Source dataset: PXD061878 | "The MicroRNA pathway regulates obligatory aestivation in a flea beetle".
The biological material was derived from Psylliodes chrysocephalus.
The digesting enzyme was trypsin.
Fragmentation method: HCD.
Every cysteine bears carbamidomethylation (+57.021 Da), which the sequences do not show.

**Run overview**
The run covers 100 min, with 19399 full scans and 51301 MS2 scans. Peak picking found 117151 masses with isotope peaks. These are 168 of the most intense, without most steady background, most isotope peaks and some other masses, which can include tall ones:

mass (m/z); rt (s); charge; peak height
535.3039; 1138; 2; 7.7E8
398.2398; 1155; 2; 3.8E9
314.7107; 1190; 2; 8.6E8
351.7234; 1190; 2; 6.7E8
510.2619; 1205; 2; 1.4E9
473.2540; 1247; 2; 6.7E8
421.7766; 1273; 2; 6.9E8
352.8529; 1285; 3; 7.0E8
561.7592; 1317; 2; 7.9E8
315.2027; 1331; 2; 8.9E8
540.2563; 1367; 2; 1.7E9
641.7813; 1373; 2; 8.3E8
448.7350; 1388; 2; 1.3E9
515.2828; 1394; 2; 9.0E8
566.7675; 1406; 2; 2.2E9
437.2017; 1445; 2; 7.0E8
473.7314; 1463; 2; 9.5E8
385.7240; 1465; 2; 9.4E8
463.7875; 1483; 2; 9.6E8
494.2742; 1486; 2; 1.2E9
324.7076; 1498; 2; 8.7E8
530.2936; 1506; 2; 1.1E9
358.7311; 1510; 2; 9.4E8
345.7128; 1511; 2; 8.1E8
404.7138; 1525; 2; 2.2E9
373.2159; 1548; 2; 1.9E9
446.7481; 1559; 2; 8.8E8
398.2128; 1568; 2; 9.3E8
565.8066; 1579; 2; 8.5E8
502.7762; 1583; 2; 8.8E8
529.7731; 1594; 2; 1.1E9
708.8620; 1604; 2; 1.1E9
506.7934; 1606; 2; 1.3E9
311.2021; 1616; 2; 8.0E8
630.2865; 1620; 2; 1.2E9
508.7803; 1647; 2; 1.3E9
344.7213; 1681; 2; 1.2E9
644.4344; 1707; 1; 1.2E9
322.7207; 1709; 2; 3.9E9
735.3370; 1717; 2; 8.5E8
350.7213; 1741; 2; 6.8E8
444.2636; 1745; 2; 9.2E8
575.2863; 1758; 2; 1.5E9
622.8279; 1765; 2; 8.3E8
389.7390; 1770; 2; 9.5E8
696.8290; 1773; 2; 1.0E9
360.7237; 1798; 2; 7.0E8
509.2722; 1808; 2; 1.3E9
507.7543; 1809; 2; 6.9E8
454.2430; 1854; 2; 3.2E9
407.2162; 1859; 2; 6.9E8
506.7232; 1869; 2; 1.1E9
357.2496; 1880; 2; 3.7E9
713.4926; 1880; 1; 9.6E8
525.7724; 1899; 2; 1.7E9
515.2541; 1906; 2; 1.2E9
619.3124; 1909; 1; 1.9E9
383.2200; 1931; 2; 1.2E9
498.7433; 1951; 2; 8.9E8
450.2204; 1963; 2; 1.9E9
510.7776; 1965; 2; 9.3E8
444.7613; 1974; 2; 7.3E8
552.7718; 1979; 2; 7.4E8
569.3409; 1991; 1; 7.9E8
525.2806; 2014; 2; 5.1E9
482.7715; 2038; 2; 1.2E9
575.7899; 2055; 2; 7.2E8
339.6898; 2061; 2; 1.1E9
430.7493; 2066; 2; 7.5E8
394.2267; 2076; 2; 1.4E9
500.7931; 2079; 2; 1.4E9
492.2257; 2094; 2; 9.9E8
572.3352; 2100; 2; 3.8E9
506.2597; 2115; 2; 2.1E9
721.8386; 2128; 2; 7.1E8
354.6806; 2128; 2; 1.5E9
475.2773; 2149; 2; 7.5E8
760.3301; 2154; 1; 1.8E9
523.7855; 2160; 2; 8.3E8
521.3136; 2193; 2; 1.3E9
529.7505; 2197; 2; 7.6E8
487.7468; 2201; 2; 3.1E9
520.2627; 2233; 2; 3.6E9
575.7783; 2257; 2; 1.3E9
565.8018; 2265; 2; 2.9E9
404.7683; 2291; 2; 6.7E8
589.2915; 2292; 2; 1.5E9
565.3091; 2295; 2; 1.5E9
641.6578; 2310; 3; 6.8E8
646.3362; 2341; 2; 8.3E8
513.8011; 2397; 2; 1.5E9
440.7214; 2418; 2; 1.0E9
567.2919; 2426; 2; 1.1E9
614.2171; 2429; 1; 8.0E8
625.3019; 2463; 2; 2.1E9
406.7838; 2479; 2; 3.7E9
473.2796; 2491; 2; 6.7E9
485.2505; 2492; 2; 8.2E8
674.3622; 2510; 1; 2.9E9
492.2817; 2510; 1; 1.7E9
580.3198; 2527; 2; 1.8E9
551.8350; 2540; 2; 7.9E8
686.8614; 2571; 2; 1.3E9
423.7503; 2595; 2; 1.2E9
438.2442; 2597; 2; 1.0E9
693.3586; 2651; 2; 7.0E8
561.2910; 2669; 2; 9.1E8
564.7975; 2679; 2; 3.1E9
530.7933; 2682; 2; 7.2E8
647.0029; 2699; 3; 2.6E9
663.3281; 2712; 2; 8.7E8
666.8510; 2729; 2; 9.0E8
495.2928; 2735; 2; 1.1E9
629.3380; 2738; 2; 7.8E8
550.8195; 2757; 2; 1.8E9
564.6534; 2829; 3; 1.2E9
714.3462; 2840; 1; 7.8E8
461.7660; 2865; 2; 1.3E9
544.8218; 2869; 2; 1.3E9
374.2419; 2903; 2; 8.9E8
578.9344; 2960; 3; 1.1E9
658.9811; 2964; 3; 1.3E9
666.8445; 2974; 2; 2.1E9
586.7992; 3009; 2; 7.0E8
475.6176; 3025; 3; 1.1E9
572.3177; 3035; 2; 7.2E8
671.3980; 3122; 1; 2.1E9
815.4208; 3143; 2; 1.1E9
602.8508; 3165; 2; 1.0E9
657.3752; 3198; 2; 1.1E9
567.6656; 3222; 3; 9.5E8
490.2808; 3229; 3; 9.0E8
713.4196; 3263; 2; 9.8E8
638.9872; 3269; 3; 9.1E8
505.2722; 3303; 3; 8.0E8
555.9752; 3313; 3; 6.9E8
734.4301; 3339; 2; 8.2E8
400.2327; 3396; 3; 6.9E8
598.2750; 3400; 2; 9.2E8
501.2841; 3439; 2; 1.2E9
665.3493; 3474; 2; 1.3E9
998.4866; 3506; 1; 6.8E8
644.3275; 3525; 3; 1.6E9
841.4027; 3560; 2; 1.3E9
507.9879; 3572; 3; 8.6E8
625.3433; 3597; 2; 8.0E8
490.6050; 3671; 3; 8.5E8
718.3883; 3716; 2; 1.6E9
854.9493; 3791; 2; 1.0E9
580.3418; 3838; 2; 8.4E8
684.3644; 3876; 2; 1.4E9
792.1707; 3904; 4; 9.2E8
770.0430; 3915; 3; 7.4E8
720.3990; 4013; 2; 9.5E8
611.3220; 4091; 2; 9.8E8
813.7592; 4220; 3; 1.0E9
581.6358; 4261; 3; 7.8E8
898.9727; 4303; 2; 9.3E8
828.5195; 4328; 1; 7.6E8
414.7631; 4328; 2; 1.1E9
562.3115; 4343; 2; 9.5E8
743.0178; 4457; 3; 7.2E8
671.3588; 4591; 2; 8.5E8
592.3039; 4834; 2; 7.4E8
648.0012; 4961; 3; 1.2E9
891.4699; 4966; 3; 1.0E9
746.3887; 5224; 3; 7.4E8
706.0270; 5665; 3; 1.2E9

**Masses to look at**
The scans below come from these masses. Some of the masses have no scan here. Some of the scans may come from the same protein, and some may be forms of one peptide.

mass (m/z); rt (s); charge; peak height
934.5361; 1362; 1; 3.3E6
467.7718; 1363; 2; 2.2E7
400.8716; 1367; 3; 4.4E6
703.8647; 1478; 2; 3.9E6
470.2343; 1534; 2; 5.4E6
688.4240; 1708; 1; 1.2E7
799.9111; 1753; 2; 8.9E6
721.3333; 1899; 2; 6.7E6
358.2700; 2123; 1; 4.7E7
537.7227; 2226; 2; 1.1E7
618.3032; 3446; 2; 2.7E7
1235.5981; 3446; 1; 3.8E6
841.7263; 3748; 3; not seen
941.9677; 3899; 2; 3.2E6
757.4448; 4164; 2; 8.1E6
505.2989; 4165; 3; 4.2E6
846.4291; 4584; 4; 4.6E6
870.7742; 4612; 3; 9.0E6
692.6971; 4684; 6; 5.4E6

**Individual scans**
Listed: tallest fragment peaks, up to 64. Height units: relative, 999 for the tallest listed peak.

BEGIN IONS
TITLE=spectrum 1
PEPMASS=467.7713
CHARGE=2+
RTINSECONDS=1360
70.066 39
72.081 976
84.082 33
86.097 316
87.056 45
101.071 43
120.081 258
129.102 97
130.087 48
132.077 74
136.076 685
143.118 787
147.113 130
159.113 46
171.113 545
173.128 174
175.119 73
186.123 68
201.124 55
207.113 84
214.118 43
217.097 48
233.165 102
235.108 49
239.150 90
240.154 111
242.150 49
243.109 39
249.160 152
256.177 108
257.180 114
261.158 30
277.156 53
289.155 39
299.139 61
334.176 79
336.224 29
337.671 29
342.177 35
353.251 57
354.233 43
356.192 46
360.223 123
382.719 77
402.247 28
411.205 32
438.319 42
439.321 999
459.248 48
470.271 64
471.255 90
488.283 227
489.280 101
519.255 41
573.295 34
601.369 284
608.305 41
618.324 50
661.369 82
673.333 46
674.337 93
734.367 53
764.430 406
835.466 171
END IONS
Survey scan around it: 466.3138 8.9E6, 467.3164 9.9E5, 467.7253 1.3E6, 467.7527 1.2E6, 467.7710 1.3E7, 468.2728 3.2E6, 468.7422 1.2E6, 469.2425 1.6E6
Likeliest peptide: VAYLQNVK (secure)
Peak identities:
m/z 72.081: imm(V)
m/z 143.118: a2
m/z 136.076: imm(Y)
m/z 171.113: b2
m/z 764.430: y6
m/z 86.097: imm(L/I)
m/z 601.369: y5
m/z 488.283: y4
m/z 835.466: y7
m/z 249.160: int YL-CO
m/z 147.113: y1
m/z 360.223: y3
m/z 129.102: y1-H2O
m/z 471.255: y4-NH3
m/z 207.113: int AY-CO
m/z 334.176: b3
m/z 382.719: y6++
m/z 186.123: int NV-CO
m/z 470.271: y4-H2O
m/z 277.156: int YL
m/z 242.150: int LQ
m/z 235.108: int AY
m/z 130.087: y1-NH3
m/z 356.192: int LQN
m/z 87.056: imm(N)
m/z 101.071: imm(Q)
m/z 214.118: int NV
m/z 519.255: int YLQN
m/z 243.109: int QN
m/z 342.177: int QNV
m/z 84.082: imm(K-NH3)

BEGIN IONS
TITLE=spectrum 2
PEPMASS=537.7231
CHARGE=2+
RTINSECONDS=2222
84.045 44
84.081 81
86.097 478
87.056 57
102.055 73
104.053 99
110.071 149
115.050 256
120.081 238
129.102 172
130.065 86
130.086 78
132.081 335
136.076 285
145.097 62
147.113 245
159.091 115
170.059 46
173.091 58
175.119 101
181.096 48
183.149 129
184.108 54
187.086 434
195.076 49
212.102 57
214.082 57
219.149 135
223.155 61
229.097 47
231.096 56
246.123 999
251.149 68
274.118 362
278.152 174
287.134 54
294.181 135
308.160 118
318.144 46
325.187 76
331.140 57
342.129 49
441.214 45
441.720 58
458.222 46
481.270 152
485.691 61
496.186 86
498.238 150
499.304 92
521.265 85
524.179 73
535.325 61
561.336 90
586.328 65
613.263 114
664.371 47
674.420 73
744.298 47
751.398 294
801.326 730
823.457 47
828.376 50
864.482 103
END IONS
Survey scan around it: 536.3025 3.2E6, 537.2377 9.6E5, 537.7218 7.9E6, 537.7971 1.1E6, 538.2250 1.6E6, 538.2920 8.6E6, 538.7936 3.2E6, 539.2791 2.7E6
Likeliest peptide: SWGMDGYMK (secure)
Peak identities:
m/z 246.123: a2
m/z 801.326: y7
m/z 274.118: b2
m/z 136.076: imm(Y)
m/z 147.113: y1
m/z 278.152: y2
m/z 129.102: y1-H2O
m/z 498.238: y4
m/z 159.091: imm(W)
m/z 613.263: y5
m/z 104.053: imm(M)
m/z 84.081: imm(K-NH3)
m/z 130.086: y1-NH3
m/z 485.691: y8-NH3++
m/z 331.140: b3
m/z 744.298: y6
m/z 441.214: y3

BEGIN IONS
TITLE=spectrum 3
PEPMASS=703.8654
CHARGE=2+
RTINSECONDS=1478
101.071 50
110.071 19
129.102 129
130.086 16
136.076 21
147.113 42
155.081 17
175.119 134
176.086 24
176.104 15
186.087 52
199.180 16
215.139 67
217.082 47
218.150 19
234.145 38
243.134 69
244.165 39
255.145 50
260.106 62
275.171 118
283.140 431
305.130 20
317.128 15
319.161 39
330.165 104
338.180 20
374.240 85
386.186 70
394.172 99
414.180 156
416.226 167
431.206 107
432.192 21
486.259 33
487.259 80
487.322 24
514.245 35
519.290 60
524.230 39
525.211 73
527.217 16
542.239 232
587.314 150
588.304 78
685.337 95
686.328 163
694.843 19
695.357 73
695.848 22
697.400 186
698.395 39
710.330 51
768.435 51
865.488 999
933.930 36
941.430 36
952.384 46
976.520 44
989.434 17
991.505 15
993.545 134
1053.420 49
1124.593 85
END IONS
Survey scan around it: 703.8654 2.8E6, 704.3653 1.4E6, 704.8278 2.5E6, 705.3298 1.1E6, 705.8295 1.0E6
Likeliest peptide: PGQMQPAPIAPGSR (secure)
Peak identities:
m/z 865.488: y9
m/z 283.140: b3
m/z 542.239: b5
m/z 697.400: y7
m/z 416.226: y4
m/z 414.180: b4
m/z 993.545: y10
m/z 175.119: y1
m/z 1124.593: y11
m/z 487.259: y5
m/z 695.357: precursor-NH3++
m/z 525.211: b5-NH3
m/z 386.186: a4
m/z 260.106: int QM
m/z 186.087: int GQ
m/z 710.330: b7
m/z 768.435: y8
m/z 101.071: imm(Q)
m/z 255.145: a3
m/z 976.520: y10-NH3
m/z 524.230: b5-H2O
m/z 514.245: a5
m/z 155.081: b2
m/z 991.505: b10
m/z 317.128: int GQM

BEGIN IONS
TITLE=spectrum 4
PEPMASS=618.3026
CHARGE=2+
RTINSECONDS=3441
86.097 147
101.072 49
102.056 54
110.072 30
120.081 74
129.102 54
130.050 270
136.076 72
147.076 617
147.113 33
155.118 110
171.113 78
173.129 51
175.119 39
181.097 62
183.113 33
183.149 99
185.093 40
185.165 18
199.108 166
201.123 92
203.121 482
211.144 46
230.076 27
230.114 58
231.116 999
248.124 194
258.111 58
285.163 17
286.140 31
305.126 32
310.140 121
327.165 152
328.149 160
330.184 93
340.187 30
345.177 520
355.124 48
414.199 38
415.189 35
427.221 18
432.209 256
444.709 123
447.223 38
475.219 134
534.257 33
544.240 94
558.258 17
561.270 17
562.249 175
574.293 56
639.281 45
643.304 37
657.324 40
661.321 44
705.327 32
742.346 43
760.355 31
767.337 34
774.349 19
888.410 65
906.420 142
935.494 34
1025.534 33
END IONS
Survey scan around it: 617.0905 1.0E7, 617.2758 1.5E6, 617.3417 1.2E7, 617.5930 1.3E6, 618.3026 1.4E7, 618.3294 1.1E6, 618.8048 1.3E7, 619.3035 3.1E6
Likeliest peptide: VMVPTEFSPTQ (secure)
Peak identities:
m/z 231.116: b2
m/z 147.076: y1
m/z 345.177: y3
m/z 203.121: a2
m/z 130.050: y1-NH3
m/z 432.209: y4
m/z 248.124: y2
m/z 562.249: y5-NH3
m/z 199.108: int PT
m/z 328.149: y3-NH3
m/z 327.165: y3-H2O
m/z 906.420: y8
m/z 475.219: int PTEF
m/z 330.184: b3
m/z 171.113: int PT-CO
m/z 120.081: imm(F)
m/z 888.410: y8-H2O
m/z 181.097: int PT-H2O
m/z 230.114: y2-H2O
m/z 102.056: imm(E)
m/z 101.072: imm(Q)
m/z 657.324: b6
m/z 185.093: int SP
m/z 414.199: y4-H2O
m/z 286.140: int SPT
m/z 427.221: int VPTE
m/z 561.270: y5-H2O

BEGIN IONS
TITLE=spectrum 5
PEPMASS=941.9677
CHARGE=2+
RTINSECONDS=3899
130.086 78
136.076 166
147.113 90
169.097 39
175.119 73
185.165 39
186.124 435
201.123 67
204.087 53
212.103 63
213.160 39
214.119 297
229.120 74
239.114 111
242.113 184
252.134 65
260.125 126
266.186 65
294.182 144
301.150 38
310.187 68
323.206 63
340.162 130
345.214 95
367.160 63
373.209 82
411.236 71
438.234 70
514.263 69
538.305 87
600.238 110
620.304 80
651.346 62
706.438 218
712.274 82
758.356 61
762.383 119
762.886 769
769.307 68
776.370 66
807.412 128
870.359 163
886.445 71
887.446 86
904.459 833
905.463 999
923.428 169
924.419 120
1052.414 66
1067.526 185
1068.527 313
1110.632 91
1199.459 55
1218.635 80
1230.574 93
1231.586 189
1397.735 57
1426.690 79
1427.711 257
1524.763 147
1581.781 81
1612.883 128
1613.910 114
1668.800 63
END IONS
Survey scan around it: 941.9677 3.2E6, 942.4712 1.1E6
Likeliest peptide: NVSGPPVYYPPGDMFLK picked at isotope +2 (secure)
Peak identities:
m/z 905.463: y8 13C
m/z 904.459: y8
m/z 762.886: y13++ 13C
m/z 186.124: a2
m/z 1068.527: y9 13C
m/z 214.119: b2
m/z 1231.586: y10 13C
m/z 1067.526: y9
m/z 242.113: int SGP
m/z 136.076: imm(Y)
m/z 294.182: int PPV
m/z 340.162: b4-H2O
m/z 807.412: y7
m/z 762.383: y13++
m/z 1230.574: y10
m/z 147.113: y1
m/z 538.305: y4
m/z 887.446: y8-H2O 13C
m/z 620.304: int PPVYY
m/z 130.086: y1-NH3
m/z 886.445: y8-H2O
m/z 252.134: int GPP
m/z 367.160: int PPGD
m/z 651.346: b7
m/z 301.150: b3

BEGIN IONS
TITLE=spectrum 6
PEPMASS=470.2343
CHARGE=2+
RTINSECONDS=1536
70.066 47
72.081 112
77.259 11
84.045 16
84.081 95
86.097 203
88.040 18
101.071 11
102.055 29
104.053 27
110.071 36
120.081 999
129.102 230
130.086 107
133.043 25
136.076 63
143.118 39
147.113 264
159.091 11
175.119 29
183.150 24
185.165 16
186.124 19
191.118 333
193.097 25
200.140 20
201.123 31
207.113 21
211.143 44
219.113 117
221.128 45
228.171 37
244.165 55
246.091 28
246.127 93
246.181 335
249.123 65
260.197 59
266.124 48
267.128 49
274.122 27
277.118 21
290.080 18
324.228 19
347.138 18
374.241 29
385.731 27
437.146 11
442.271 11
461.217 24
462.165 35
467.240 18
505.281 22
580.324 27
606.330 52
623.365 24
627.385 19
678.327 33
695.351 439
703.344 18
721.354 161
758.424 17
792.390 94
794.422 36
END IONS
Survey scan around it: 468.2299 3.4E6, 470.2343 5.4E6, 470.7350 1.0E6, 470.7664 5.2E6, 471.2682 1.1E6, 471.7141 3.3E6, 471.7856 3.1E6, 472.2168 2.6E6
Likeliest peptide: FADTMNIK (secure)
Peak identities:
m/z 120.081: imm(F)
m/z 191.118: a2
m/z 147.113: y1
m/z 129.102: y1-H2O
m/z 86.097: imm(L/I)
m/z 721.354: y6
m/z 219.113: b2
m/z 130.086: y1-NH3
m/z 84.081: imm(K-NH3)
m/z 792.390: y7
m/z 260.197: y2
m/z 606.330: y5
m/z 462.165: int DTMN
m/z 374.241: y3
m/z 246.091: int MN
m/z 104.053: imm(M)
m/z 505.281: y4
m/z 88.040: imm(D)
m/z 703.344: y6-H2O
m/z 347.138: int TMN

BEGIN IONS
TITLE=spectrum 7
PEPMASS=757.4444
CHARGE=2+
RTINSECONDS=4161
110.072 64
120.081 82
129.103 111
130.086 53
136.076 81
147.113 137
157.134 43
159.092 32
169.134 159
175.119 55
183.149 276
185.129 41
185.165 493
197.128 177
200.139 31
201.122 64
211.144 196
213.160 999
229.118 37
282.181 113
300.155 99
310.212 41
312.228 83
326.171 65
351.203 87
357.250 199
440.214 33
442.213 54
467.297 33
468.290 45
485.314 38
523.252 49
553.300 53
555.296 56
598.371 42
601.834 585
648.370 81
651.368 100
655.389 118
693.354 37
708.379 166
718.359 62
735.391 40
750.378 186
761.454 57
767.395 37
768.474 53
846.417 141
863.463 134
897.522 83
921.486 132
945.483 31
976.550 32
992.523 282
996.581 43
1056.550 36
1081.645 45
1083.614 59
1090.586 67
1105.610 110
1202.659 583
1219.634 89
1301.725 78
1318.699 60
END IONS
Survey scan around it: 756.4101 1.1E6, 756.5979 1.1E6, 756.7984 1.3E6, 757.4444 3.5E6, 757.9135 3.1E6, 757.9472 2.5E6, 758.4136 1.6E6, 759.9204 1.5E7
Likeliest peptide: LVVPLACLYQPIK (secure)
Peak identities:
m/z 213.160: b2
m/z 601.834: y10++
m/z 1202.659: y10
m/z 185.165: a2
m/z 992.523: y8
m/z 183.149: int PL-CO
m/z 357.250: y3
m/z 211.144: int PL
m/z 197.128: int VP
m/z 169.134: int VP-CO
m/z 147.113: y1
m/z 921.486: y7
m/z 282.181: int PLA
m/z 129.103: y1-H2O
m/z 1105.610: y9
m/z 651.368: y11++
m/z 312.228: b3
m/z 136.076: imm(Y)
m/z 648.370: y5
m/z 1301.725: y11
m/z 718.359: int PLACLY
m/z 761.454: y6
m/z 555.296: int PLACL
m/z 442.213: int PLAC
m/z 130.086: y1-NH3
m/z 157.134: int LA-CO
m/z 310.212: int VPL
m/z 185.129: int LA
m/z 467.297: y4-H2O

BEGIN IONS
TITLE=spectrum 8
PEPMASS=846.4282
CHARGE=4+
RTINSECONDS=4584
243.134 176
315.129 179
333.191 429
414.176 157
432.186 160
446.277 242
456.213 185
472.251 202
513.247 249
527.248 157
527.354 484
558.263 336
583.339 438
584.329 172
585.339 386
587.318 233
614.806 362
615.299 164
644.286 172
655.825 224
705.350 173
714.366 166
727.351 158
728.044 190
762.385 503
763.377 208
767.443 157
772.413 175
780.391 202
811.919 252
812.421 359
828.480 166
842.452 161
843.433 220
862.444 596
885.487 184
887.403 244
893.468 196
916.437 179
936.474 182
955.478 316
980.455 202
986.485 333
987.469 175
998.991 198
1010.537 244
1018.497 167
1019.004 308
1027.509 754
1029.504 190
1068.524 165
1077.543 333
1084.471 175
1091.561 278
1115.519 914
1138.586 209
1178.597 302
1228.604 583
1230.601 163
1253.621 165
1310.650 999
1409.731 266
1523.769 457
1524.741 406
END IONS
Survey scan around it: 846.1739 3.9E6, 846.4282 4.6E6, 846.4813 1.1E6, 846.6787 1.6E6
Likeliest peptide: AQDSLEKDVELVGSWTVNVGDQDQALHLWK picked at isotope +2 (secure)
Peak identities:
m/z 1310.650: y11
m/z 1115.519: b10
m/z 1027.509: y18++
m/z 862.444: y15++
m/z 1228.604: b11
m/z 762.385: y13++
m/z 1523.769: y13
m/z 583.339: y4
m/z 333.191: y2
m/z 1524.741: b28++
m/z 614.806: b11++
m/z 812.421: y14++ 13C
m/z 558.263: b10++
m/z 986.485: b9
m/z 955.478: y16++
m/z 1019.004: y18-NH3++
m/z 1409.731: y12
m/z 811.919: y14++
m/z 887.403: b8
m/z 1010.537: y8
m/z 446.277: y3
m/z 655.825: y11++
m/z 1138.586: y9
m/z 998.991: y17++
m/z 315.129: b3
m/z 243.134: int LE
m/z 705.350: y12++
m/z 644.286: b6
m/z 1018.497: y18-H2O++
m/z 1253.621: y10
m/z 1068.524: y19-NH3++
m/z 432.186: int GSWT
m/z 727.351: b14-H2O++
m/z 767.443: y6

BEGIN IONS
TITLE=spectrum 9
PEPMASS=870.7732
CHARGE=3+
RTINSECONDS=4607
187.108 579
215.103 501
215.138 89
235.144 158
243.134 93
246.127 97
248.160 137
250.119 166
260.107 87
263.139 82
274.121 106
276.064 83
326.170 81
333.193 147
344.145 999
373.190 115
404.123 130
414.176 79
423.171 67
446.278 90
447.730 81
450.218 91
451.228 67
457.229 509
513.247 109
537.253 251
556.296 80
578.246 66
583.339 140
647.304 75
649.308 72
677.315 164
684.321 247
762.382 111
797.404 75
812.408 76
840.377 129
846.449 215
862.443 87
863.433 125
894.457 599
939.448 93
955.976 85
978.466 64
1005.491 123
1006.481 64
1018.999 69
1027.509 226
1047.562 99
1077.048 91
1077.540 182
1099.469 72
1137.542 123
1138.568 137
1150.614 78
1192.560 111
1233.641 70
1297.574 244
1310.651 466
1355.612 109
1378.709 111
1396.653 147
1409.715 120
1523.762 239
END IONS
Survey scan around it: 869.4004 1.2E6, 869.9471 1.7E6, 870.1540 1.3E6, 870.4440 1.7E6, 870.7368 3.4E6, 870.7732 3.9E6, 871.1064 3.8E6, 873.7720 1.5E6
Likeliest peptide: DVELVGSWTVNVGDQDQALHLWK picked at isotope +1 (secure)
Peak identities:
m/z 344.145: b3
m/z 187.108: a2
m/z 457.229: b4
m/z 215.103: b2
m/z 1310.651: y11
m/z 1523.762: y13
m/z 1027.509: y18++
m/z 333.193: y2
m/z 583.339: y4
m/z 1409.715: y12
m/z 762.382: y13++
m/z 274.121: int SW
m/z 243.134: int EL
m/z 1077.048: y19++
m/z 446.278: y3
m/z 215.138: int EL-CO
m/z 862.443: y15++
m/z 556.296: b5
m/z 1018.999: y18-NH3++

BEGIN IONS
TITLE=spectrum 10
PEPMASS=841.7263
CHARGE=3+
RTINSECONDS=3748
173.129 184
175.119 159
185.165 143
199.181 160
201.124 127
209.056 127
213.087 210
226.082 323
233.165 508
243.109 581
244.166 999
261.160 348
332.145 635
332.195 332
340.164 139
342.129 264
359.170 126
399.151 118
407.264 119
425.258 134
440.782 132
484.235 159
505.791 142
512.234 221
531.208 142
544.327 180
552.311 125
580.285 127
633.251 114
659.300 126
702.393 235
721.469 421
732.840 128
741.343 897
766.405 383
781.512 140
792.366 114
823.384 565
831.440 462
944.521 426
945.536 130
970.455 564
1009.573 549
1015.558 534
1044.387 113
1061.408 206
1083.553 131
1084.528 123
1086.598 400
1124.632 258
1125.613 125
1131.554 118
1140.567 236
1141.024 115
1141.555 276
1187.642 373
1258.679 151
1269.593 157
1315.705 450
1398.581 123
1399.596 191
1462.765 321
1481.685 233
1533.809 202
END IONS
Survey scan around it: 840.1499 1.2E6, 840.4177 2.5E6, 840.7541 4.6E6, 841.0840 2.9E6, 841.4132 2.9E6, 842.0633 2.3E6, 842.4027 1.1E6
Likeliest peptide: NQGGCEGTWAFGATAAIESAHFIK (secure)
Peak identities:
m/z 243.109: b2
m/z 1015.558: y9
m/z 831.440: y7
m/z 1315.705: y13
m/z 944.521: y8
m/z 1086.598: y10
m/z 1187.642: y11
m/z 226.082: b2-NH3
m/z 1462.765: y14
m/z 702.393: y6
m/z 1061.408: b10
m/z 1533.809: y15
m/z 544.327: y4
m/z 1258.679: y12
m/z 359.170: int TWA
m/z 407.264: y3
m/z 1141.024: y22++
m/z 1044.387: b10-NH3

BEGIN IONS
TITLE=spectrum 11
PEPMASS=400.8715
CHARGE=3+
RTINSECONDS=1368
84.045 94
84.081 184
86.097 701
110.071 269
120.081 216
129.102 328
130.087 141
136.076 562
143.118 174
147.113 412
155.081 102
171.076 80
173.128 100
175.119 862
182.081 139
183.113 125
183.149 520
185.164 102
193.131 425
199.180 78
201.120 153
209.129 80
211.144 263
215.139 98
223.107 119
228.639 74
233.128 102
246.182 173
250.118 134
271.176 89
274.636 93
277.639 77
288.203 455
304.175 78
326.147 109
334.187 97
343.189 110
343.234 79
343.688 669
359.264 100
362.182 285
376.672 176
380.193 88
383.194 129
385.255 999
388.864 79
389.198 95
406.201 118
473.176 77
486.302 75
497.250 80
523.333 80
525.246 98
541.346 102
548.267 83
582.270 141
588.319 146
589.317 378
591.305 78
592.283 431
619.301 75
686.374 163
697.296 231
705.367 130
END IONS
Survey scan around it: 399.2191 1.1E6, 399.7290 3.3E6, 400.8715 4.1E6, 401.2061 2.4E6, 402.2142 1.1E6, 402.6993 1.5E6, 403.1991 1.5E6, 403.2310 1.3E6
Likeliest peptide: ELHYGDTPLR (favoured)
Peak identities:
m/z 385.255: y3
m/z 175.119: y1
m/z 86.097: imm(L/I)
m/z 136.076: imm(Y)
m/z 183.149: int PL-CO
m/z 288.203: y2
m/z 193.131: y3++
m/z 362.182: b3-H2O
m/z 110.071: imm(H)
m/z 211.144: int PL
m/z 697.296: b6-H2O
m/z 582.270: b5-H2O
m/z 525.246: b4-H2O
m/z 215.139: a2
m/z 84.045: imm(E-H2O)
m/z 271.176: y2-NH3
m/z 380.193: b3
m/z 473.176: int HYGD
m/z 486.302: y4

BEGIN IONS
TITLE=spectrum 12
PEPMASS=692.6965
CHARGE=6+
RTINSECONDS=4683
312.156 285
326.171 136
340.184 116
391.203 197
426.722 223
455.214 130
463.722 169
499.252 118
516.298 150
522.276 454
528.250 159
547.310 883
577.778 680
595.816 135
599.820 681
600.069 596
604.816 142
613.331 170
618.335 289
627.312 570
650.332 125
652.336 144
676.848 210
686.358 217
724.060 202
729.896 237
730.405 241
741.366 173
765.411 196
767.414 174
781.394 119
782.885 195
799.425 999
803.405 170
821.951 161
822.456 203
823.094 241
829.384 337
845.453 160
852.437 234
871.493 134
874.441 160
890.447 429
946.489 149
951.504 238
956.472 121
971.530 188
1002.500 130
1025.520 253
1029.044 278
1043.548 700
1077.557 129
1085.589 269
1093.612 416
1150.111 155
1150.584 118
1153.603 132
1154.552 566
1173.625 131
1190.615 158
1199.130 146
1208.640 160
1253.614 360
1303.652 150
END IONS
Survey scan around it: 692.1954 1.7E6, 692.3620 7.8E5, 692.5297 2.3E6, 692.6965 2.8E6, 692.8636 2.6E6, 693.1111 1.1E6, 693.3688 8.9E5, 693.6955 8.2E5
Likeliest peptide: VSNIHDYPVEVVETVAPEIDAEVLAHIDPNLRPPGNTK picked at isotope +3 (secure)
Peak identities:
m/z 799.425: y22+++
m/z 547.310: y10++
m/z 577.778: b10++
m/z 627.312: b11++
m/z 1154.552: b10
m/z 1093.612: y10
m/z 1253.614: b11
m/z 829.384: b7
m/z 1029.044: y19++
m/z 1085.589: y20++
m/z 729.896: y13++
m/z 686.358: y19+++
m/z 676.848: b12++
m/z 822.456: y15++ 13C
m/z 724.060: y20+++
m/z 765.411: y14++
m/z 782.885: b14-H2O++
m/z 971.530: y18++
m/z 741.366: b13++
m/z 613.331: y6
m/z 463.722: b8++
m/z 821.951: y15++
m/z 1208.640: y11
m/z 1150.111: y21++
m/z 604.816: y11++
m/z 326.171: int PVE
m/z 595.816: y11-H2O++
m/z 871.493: y16++
m/z 455.214: b8-NH3++
m/z 499.252: y5-NH3

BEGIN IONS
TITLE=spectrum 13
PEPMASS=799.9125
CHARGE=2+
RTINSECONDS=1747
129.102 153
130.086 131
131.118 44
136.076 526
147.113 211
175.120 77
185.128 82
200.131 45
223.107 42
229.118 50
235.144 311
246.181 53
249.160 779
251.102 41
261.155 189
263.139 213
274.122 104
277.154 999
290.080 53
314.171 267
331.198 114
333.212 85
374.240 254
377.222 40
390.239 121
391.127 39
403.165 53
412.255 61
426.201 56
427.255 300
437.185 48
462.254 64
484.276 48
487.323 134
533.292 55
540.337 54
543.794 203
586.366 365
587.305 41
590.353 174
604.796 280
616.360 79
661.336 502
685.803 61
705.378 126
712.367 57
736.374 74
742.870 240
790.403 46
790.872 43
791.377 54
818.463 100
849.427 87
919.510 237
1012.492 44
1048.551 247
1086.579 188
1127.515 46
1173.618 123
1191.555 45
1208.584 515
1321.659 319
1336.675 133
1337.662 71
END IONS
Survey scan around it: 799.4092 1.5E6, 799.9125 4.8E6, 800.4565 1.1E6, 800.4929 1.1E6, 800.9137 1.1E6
Likeliest peptide: IYICETIDKESVK picked at isotope +1 (probable)
Peak identities:
m/z 277.154: b2
m/z 249.160: a2
m/z 136.076: imm(Y)
m/z 1208.584: y10
m/z 661.336: y11++
m/z 1321.659: y11
m/z 604.796: y10++
m/z 1048.551: y9
m/z 742.870: y12++
m/z 919.510: y8
m/z 147.113: y1
m/z 590.353: y5
m/z 129.102: y1-H2O
m/z 130.086: y1-NH3
m/z 705.378: y6
m/z 390.239: b3
m/z 274.122: int IC
m/z 818.463: y7
m/z 333.212: y3
m/z 462.254: y4
m/z 246.181: y2
m/z 403.165: int ICE
m/z 290.080: int CE
m/z 229.118: int ID
m/z 437.185: int YIC
m/z 790.403: precursor-H2O++
m/z 1191.555: y10-NH3
m/z 391.127: int CET

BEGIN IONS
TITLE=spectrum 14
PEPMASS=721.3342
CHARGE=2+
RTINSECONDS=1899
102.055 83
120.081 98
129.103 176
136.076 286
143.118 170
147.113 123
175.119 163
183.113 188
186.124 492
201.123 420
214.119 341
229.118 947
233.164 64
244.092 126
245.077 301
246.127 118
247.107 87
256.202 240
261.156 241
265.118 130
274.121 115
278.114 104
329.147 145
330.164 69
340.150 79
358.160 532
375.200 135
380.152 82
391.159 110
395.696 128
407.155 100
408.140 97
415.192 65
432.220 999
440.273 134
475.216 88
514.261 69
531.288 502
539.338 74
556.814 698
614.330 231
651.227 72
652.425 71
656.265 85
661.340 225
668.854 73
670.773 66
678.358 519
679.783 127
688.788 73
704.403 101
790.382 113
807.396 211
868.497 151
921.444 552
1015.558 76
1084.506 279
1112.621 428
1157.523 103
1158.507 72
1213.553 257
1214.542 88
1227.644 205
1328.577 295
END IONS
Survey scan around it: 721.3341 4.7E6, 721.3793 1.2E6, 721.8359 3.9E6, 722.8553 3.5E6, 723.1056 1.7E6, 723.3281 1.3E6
Likeliest peptide: IDEYNEFVGNNK (secure)
Peak identities:
m/z 432.220: y4
m/z 229.118: b2
m/z 921.444: y8
m/z 358.160: b3
m/z 678.358: y6
m/z 531.288: y5
m/z 201.123: a2
m/z 245.077: int DE
m/z 1328.577: y11
m/z 136.076: imm(Y)
m/z 1084.506: y9
m/z 1213.553: y10
m/z 261.156: y2
m/z 807.396: y7
m/z 129.103: y1-H2O
m/z 375.200: y3
m/z 244.092: int NE
m/z 147.113: y1
m/z 391.159: int NEF
m/z 278.114: int YN
m/z 407.155: int EYN
m/z 120.081: imm(F)
m/z 408.140: int DEY
m/z 102.055: imm(E)
m/z 340.150: b3-H2O
m/z 330.164: a3
m/z 514.261: y5-NH3
m/z 415.192: y4-NH3

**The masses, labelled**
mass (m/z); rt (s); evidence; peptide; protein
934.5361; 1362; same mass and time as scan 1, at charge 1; VAYLQNVK; NIPSNAP domain-containing protein (A0A9P0G696)
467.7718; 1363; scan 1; VAYLQNVK; NIPSNAP domain-containing protein (A0A9P0G696)
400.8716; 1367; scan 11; ELHYGDTPLR (uncertain); Uncharacterized protein (A0A9P0D0I9), if the peptide is right
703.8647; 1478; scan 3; PGQMQPAPIAPGSR; Protein transport protein SEC23 (A0A9P0CWT3)
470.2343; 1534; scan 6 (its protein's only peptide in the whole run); FADTMNIK; Ras-related protein Rab-35 (A0A9P0D7E1) (rests on one peptide)
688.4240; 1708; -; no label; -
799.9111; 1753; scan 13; IYICETIDKESVK picked at isotope +1; C-type lectin domain-containing protein (A0A9P0D7W0)
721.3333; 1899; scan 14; IDEYNEFVGNNK; NIPSNAP domain-containing protein (A0A9P0G696)
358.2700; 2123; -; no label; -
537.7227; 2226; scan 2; SWGMDGYMK; Uncharacterized protein (A0A9P0CXR4)
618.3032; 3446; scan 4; VMVPTEFSPTQ; NIPSNAP domain-containing protein (A0A9P0G696)
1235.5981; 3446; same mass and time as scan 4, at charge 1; VMVPTEFSPTQ; NIPSNAP domain-containing protein (A0A9P0G696)
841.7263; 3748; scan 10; NQGGCEGTWAFGATAAIESAHFIK; Uncharacterized protein (A0A9P0CXR4)
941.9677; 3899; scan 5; NVSGPPVYYPPGDMFLK picked at isotope +2; Uncharacterized protein (A0A9P0D0I9)
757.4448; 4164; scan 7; LVVPLACLYQPIK; Protein transport protein SEC23 (A0A9P0CWT3)
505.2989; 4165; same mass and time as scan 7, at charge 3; LVVPLACLYQPIK; Protein transport protein SEC23 (A0A9P0CWT3)
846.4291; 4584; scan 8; AQDSLEKDVELVGSWTVNVGDQDQALHLWK picked at isotope +2; NIPSNAP domain-containing protein (A0A9P0G696)
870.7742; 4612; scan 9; DVELVGSWTVNVGDQDQALHLWK picked at isotope +1; NIPSNAP domain-containing protein (A0A9P0G696)
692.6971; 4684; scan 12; VSNIHDYPVEVVETVAPEIDAEVLAHIDPNLRPPGNTK picked at isotope +3; Uncharacterized protein (A0A9P0D0I9)

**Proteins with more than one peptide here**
- Scans 1, 4, 8, 9 and 14: 5 peptides of NIPSNAP domain-containing protein (PSYICH_LOCUS609, A0A9P0G696). These scans cover residues 68-75, 83-112, 120-131 and 259-269 of its 269 residues.
- Scans 2 and 10: 2 peptides of Uncharacterized protein (PSYICH_LOCUS6375, A0A9P0CXR4). These scans cover residues 382-405 and 549-557 of its 576 residues.
- Scans 3 and 7: 2 peptides of Protein transport protein SEC23 (PSYICH_LOCUS8254, A0A9P0CWT3). These scans cover residues 34-46 and 222-235 of its 772 residues.
- Scans 5 and 12: 2 peptides of Uncharacterized protein (PSYICH_LOCUS12632, A0A9P0D0I9). These scans cover residues 244-281 and 658-674 of its 729 residues. Scan 11 may belong here too.